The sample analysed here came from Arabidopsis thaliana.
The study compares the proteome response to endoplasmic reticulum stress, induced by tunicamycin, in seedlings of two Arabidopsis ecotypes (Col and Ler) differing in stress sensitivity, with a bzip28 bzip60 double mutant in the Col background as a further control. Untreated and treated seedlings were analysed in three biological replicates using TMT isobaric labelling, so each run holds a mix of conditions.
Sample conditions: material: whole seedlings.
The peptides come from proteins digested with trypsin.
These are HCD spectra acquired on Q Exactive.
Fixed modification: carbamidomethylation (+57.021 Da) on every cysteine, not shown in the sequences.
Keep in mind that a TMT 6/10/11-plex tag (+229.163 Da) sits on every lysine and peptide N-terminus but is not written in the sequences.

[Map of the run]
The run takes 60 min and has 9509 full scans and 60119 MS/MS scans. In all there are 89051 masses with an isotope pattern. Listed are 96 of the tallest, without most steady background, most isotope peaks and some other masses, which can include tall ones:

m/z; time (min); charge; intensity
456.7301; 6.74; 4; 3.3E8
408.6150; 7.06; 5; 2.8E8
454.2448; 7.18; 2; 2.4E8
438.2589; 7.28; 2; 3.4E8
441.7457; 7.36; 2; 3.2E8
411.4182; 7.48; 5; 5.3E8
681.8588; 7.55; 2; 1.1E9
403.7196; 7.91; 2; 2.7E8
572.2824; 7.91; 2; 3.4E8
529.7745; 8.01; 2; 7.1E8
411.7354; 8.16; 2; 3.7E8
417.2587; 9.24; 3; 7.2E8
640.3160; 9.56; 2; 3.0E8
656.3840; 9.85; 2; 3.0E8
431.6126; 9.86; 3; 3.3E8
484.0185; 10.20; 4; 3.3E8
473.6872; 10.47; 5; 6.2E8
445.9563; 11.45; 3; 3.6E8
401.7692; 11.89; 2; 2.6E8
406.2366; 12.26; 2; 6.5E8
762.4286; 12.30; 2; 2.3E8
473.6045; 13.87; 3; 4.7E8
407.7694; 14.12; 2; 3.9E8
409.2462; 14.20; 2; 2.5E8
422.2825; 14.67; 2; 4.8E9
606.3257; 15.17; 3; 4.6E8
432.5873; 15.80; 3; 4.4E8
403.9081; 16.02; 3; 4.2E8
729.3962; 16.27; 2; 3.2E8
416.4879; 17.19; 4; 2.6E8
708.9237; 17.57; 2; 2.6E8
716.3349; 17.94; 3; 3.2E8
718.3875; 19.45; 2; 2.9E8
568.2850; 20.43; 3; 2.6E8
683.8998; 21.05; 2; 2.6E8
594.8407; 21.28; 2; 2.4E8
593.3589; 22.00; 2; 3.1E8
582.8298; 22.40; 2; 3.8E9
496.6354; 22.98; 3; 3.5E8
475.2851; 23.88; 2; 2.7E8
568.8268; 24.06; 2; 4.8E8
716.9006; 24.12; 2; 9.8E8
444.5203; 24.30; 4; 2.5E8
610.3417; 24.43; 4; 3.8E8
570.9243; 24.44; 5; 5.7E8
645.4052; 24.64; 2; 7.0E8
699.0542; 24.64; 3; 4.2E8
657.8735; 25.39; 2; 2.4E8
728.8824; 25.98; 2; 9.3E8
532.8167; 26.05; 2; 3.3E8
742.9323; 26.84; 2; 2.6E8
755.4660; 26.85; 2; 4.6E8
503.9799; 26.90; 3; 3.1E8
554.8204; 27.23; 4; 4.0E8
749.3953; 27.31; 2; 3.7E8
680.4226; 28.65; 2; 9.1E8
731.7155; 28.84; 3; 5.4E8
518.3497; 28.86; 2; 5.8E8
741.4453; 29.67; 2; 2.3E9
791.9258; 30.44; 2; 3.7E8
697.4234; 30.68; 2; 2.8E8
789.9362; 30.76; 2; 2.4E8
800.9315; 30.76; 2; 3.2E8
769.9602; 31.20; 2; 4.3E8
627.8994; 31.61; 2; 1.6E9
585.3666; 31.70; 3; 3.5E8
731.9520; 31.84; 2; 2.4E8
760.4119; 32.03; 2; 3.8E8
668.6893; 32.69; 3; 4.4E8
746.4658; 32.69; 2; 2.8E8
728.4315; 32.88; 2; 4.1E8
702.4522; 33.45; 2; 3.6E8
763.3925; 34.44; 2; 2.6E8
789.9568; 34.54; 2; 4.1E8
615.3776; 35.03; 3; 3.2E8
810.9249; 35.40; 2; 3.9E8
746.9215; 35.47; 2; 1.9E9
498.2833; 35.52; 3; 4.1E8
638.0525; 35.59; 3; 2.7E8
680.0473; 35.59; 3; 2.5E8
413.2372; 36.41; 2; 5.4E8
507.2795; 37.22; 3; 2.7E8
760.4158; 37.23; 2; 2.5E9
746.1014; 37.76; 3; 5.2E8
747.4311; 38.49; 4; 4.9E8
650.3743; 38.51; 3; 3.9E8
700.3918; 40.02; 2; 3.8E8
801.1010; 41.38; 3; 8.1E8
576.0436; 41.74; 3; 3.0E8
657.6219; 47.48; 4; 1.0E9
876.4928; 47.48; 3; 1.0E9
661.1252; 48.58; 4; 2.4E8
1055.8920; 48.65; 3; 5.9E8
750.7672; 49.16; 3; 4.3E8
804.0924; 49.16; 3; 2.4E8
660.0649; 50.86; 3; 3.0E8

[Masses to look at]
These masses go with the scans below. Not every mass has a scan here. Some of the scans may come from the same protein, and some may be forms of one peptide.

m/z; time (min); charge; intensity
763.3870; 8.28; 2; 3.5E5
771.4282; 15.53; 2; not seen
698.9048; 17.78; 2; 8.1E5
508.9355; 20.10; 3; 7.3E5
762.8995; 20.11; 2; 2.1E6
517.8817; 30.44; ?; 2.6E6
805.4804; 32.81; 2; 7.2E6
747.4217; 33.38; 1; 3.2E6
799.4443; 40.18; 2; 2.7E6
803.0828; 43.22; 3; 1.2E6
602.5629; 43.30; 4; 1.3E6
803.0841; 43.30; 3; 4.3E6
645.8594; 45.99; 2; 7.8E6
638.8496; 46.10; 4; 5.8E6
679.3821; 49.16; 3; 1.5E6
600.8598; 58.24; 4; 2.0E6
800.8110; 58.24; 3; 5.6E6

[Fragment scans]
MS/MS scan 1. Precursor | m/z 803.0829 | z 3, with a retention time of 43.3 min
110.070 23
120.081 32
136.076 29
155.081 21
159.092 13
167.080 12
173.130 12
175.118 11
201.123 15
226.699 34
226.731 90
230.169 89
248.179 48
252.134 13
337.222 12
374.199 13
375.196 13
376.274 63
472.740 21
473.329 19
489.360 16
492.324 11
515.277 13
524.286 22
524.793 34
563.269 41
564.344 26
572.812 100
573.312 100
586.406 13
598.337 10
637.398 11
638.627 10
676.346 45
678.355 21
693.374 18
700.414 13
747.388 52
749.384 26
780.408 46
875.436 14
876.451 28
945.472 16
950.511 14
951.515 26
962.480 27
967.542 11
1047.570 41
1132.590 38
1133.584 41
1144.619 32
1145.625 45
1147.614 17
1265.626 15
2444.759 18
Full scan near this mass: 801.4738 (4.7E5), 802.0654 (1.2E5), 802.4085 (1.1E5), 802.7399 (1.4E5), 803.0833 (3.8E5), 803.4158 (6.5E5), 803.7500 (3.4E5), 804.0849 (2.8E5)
Peaks accounted for: y1 376.274 | y3 564.344 | y4 693.374 | y5 780.408 | y7 950.511 | y8 1047.570 | y8++ 524.286 | y9 1144.619 | y9++ 572.812 | b3 563.269 | b4 676.346 | b5 747.388 | b6 875.436 | b7 962.480 | b9 1132.590 | y6-NH3 876.451 | y8-H2O++ 515.277 | internal PPG 252.134 | cleaved tag 230.169 | y9++ M+1 573.312 | b9 M+1 1133.584 | y9 M+1 1145.625
Ranked matches: {"MSDLAQSLGMPPGLSEGMK": "secure"}

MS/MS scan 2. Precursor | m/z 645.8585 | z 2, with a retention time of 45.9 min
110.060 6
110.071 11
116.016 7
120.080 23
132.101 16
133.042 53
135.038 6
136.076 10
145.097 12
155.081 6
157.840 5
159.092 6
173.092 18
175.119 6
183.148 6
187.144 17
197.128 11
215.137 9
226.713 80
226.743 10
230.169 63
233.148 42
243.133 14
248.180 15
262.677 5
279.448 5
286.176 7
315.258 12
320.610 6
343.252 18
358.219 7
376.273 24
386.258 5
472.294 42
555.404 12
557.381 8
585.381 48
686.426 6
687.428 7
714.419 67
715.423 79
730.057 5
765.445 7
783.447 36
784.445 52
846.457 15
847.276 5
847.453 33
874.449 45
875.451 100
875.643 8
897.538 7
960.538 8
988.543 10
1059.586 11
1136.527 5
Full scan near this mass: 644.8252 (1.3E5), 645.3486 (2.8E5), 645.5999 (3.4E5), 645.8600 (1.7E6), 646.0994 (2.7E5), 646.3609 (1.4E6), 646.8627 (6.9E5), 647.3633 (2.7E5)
Peaks accounted for: y1 132.101 | y2 233.148 | b1 343.252 | b2 472.294 | b3 585.381 | b4 714.419 | b5 874.449 | y2-H2O 215.137 | y3-H2O 286.176 | a1 315.258 | a3 557.381 | a4 686.426 | a5 846.457 | imm C(cam) 133.042 | cleaved tag 230.169
Ranked matches: {"IEIECIATL": "secure"}

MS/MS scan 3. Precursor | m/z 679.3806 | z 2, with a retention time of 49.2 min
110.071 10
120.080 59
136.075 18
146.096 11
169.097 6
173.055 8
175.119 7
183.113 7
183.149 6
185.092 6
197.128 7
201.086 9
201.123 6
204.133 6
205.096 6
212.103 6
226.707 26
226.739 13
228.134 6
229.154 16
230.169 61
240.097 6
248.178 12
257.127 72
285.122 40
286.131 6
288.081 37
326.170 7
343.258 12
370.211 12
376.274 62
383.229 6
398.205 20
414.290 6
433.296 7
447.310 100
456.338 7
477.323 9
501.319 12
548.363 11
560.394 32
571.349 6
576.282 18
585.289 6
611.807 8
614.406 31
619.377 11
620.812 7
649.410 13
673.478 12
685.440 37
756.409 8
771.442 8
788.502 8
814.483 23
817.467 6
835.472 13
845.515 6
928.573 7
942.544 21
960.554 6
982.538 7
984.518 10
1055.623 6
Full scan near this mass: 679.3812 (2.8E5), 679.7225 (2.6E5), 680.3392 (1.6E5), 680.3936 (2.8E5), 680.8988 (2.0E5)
Peaks accounted for: none made
Ranked matches: none found

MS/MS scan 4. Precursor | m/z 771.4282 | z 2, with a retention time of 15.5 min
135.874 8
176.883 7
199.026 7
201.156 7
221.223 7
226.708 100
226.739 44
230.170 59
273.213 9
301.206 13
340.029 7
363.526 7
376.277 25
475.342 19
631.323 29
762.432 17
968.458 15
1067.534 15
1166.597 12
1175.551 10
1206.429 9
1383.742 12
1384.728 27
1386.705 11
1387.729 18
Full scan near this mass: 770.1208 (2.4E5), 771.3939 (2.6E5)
Peaks accounted for: y1 376.277 | y2 475.342 | b1 301.206 | b5 631.323 | b8 968.458 | b9 1067.534 | b10 1166.597 | a1 273.213 | precursor-H2O++ 762.432 | cleaved tag 230.170
Ranked matches: {"ASGADYSSVVK": "secure"}

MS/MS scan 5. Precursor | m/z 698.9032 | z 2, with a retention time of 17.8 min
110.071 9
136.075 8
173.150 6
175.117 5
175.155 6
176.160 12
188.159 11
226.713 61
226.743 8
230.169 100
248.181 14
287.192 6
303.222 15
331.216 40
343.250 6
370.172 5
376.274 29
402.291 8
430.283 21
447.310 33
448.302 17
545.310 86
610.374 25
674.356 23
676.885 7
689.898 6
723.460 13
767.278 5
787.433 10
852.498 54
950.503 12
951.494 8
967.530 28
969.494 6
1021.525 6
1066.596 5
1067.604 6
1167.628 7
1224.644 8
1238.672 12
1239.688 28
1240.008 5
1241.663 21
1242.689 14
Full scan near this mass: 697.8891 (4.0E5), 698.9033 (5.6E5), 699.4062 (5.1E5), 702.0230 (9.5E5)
Peaks accounted for: y1 376.274 | y2 447.310 | y3 610.374 | y4 723.460 | y5 852.498 | y6 967.530 | y7 1066.596 | b1 331.216 | b2 430.283 | b3 545.310 | b4 674.356 | b5 787.433 | b6 950.503 | b7 1021.525 | a1 303.222 | a2 402.291 | precursor-H2O++ 689.898 | imm Y 136.075 | cleaved tag 230.169 | b6 M+1 951.494 | y7 M+1 1067.604
Ranked matches: {"TVN(+0.98)EIYAK": "secure"}

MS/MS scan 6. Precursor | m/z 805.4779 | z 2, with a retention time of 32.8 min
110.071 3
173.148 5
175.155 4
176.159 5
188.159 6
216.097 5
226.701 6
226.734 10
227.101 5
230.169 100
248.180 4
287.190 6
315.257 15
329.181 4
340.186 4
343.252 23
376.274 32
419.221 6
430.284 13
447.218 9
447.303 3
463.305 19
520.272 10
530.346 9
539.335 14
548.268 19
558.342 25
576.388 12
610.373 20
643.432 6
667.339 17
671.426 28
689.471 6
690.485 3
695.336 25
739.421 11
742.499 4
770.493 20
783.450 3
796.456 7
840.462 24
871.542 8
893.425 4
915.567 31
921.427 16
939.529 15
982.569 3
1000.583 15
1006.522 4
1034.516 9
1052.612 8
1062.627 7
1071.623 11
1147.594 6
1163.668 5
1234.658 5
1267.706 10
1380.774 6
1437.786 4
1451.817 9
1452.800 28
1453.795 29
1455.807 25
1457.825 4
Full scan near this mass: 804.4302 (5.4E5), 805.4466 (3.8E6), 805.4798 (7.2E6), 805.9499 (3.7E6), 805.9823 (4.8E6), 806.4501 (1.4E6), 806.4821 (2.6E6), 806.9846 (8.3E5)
Peaks accounted for: y1 376.274 | y2 539.335 | y3 610.373 | y4 739.421 | y5 840.462 | y6 939.529 | y7 1052.612 | y9 1267.706 | b1 343.252 | b2 430.284 | b3 558.342 | b4 671.426 | b5 770.493 | b6 871.542 | b7 1000.583 | b8 1071.623 | b7-H2O 982.569 | a1 315.257 | a3 530.346 | a4 643.432 | a5 742.499 | internal SQL 329.181 | cleaved tag 230.169
Ranked matches: {"LSQLVTEAYK": "secure"}

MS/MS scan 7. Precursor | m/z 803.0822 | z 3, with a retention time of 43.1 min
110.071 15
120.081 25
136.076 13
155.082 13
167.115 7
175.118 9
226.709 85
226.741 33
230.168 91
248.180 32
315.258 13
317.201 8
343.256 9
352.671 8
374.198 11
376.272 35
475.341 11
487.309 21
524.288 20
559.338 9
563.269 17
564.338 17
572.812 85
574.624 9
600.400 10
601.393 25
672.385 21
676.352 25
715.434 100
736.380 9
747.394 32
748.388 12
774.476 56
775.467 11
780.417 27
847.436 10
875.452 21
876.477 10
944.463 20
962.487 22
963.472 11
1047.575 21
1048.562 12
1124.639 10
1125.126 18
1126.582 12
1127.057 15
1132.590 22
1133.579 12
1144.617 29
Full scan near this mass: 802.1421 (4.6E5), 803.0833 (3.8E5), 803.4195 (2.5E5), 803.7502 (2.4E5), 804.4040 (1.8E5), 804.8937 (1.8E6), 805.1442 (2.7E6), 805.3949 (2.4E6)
The same precursor as scan 1 and at about the same time. The peaks in common include that scan's b9, y1, y3, y5, y8, y8++, y9 and y9++.
Peaks accounted for: y1 376.272 | y3 564.338 | y5 780.417 | y8 1047.575 | y8++ 524.288 | y9 1144.617 | y9++ 572.812 | b3 563.269 | b4 676.352 | b5 747.394 | b6 875.452 | b7 962.487 | b9 1132.590 | y6-NH3 876.477 | y9-H2O 1126.582 | b7-H2O 944.463 | cleaved tag 230.168 | b5 M+1 748.388 | y8 M+1 1048.562 | b9 M+1 1133.579
Ranked matches: {"MSDLAQSLGMPPGLSEGMK": "secure"}

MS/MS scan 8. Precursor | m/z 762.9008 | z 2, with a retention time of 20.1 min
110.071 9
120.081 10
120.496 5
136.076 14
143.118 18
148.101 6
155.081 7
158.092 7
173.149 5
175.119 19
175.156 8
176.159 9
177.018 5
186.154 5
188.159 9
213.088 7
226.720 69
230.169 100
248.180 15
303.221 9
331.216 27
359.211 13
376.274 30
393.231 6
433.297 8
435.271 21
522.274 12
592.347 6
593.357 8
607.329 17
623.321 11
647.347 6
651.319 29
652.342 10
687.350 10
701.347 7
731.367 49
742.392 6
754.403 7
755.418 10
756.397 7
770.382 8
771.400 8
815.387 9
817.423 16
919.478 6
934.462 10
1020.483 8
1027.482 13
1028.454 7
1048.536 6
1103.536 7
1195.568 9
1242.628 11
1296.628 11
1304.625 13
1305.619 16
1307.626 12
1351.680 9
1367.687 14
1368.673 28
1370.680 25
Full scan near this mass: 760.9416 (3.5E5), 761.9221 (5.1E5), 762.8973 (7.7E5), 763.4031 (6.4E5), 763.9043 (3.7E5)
Peaks accounted for: y1 376.274 | y3 592.347 | y4 755.418 | b1 331.216 | b3 607.329 | b4 770.382 | b6 1020.483 | a1 303.221 | a4 742.392 | imm F 120.081 | imm Y 136.076 | cleaved tag 230.169
Ranked matches: {"TFEYYSEK": "secure"}

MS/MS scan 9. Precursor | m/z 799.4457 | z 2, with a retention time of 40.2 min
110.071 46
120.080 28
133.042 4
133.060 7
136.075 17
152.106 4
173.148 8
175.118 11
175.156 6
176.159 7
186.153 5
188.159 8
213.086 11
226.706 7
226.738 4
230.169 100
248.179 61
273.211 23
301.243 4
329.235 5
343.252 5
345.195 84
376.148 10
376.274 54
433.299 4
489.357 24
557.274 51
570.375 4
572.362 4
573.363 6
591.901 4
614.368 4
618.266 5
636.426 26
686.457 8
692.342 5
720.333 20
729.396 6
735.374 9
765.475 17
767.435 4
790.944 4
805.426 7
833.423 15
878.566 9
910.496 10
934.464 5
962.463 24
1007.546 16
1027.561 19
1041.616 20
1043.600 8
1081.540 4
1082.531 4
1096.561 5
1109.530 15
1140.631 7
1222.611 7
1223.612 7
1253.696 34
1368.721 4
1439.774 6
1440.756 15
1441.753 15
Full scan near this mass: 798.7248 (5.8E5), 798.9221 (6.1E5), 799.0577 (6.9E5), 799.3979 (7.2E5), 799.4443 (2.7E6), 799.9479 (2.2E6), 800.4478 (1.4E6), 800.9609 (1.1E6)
Peaks accounted for: y1 376.274 | y2 489.357 | y3 636.426 | y4 765.475 | y6 1041.616 | y8 1253.696 | b1 345.195 | b3 557.274 | b4 720.333 | b5 833.423 | b6 962.463 | b7 1109.530 | b8 1222.611 | a4 692.342 | a5 805.426 | a6 934.464 | a7 1081.540 | internal PD 213.086 | internal PDY 376.148 | internal PDYLE 618.266 | imm F 120.080 | imm Y 136.075 | cleaved tag 230.169 | a7 M+1 1082.531 | b8 M+1 1223.612
Ranked matches: {"DPDYLEFLK": "secure"}

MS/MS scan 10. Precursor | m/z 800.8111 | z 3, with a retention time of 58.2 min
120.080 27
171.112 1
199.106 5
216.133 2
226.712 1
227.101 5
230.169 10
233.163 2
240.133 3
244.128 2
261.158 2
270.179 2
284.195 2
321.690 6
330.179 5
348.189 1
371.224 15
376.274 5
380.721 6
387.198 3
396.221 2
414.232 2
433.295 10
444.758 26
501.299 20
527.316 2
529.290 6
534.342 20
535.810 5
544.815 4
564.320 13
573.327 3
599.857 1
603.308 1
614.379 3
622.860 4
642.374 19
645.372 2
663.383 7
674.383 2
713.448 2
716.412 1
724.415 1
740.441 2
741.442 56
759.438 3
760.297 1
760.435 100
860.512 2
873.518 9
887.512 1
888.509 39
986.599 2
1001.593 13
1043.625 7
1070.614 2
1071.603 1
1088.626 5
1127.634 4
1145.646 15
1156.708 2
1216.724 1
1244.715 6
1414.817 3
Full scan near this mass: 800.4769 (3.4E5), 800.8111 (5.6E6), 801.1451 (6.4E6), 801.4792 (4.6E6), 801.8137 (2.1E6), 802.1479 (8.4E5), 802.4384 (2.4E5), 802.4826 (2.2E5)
Peaks accounted for: y1 376.274 | y2 433.295 | y3 534.342 | y4 663.383 | y5 760.435 | y5++ 380.721 | y6 873.518 | y7 986.599 | y8 1043.625 | y9 1156.708 | b3 529.290 | b4 642.374 | b5 741.442 | b6 888.509 | b7 1001.593 | b8 1088.626 | b9 1145.646 | b10 1244.715 | b12 1414.817 | y4-H2O 645.372 | b5-NH3 724.415 | b8-H2O 1070.614 | b8-NH3 1071.603 | b9-H2O 1127.634 | a3 501.299 | a4 614.379 | a5 713.448 | a6 860.512 | a10 1216.724 | internal LG 171.112 | internal PE-CO 199.106 | internal PE 227.101 | internal FL-CO 233.163 | internal SGV 244.128 | internal FL 261.158 | internal GVL 270.179 | internal LGL 284.195 | internal FLS-H2O 330.179 | internal FLS 348.189 | imm F 120.080 | cleaved tag 230.169
Ranked matches: {"ANNLVFLSGVLGLIPETGK": "secure"}

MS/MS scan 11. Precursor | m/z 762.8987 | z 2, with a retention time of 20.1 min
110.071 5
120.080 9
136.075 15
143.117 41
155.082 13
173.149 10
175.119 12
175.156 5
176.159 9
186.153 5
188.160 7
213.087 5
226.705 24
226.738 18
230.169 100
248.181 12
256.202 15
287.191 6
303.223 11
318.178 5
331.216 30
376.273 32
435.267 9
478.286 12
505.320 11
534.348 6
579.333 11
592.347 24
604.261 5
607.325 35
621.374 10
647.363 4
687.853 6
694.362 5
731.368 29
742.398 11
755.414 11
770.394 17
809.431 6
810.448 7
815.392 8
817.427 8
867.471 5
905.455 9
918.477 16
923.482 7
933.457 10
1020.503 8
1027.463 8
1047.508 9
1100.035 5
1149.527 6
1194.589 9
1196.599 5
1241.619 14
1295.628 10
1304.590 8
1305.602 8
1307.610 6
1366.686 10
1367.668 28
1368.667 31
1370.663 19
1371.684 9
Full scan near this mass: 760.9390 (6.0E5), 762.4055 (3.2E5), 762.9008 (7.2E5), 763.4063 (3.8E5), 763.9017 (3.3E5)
The same precursor as scan 8 and at about the same time. The peaks in common include scan 8's b1, b3, b4, b6, y1, y3 and y4.
Peaks accounted for: y1 376.273 | y2 505.320 | y3 592.347 | y4 755.414 | y5 918.477 | y6 1047.508 | y7 1194.589 | b1 331.216 | b2 478.286 | b3 607.325 | b4 770.394 | b5 933.457 | b6 1020.503 | b7 1149.527 | a1 303.223 | a3 579.333 | a4 742.398 | a5 905.455 | imm F 120.080 | imm Y 136.075 | cleaved tag 230.169
Ranked matches: {"TFEYYSEK": "secure"}

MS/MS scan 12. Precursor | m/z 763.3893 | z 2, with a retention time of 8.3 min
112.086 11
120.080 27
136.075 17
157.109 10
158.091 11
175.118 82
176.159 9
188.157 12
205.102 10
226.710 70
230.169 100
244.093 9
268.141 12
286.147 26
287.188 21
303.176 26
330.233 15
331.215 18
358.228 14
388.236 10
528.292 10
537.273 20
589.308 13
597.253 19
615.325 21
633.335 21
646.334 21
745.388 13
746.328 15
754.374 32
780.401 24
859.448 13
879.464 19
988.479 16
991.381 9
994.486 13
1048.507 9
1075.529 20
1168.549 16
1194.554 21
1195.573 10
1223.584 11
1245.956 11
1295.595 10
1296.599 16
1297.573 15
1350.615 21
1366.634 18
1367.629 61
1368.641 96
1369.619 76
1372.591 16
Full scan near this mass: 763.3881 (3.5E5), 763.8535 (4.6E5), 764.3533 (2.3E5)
Peaks accounted for: y1 175.118 | y2 303.176 | y8 994.486 | y10 1168.549 | b1 358.228 | b4 633.335 | b5 780.401 | b6 879.464 | b9 1223.584 | y1-H2O 157.109 | y1-NH3 158.091 | y2-NH3 286.147 | b4-H2O 615.325 | a1 330.233 | precursor-H2O++ 754.374 | imm R-NH3 112.086 | imm F 120.080 | cleaved tag 230.169
Ranked matches: {"QSSTFVQSEQR": "secure"}

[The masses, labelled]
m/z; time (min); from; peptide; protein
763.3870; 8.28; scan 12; QSSTFVQSEQR; UPF3
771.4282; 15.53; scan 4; ASGADYSSVVK; RIDA
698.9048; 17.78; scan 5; TVN(+0.98)EIYAK; RIDA
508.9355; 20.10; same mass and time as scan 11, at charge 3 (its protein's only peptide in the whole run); TFEYYSEK; T26I12.20 (rests on one peptide)
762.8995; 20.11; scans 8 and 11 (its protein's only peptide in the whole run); TFEYYSEK; T26I12.20 (rests on one peptide)
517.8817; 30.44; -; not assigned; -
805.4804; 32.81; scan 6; LSQLVTEAYK; STIC2
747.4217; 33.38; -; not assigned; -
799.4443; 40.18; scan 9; DPDYLEFLK; UPF3
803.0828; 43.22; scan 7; MSDLAQSLGMPPGLSEGMK; STIC2
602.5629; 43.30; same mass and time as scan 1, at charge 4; MSDLAQSLGMPPGLSEGMK; STIC2
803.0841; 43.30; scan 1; MSDLAQSLGMPPGLSEGMK; STIC2
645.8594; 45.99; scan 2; IEIECIATL; RIDA
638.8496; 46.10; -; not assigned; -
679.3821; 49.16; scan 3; not assigned; -
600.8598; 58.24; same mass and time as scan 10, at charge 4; ANNLVFLSGVLGLIPETGK; RIDA
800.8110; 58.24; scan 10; ANNLVFLSGVLGLIPETGK; RIDA

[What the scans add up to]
- Scans 1, 6 and 7: 2 peptides of Nucleoid-associated protein At2g24020, chloroplastic (STIC2, O82230). These scans cover residues 141-150 and 164-182 of its 182 residues.
- Scans 2, 4, 5 and 10: 4 peptides of Reactive Intermediate Deaminase A, chloroplastic (RIDA, Q94JQ4). These scans cover residues 85-103, 126-136, 149-156 and 179-187 of its 187 residues.
- Scans 9 and 12: 2 peptides of Regulator of nonsense transcripts UPF3 (UPF3, Q9FVW4). These scans cover residues 115-123 and 328-338 of its 482 residues.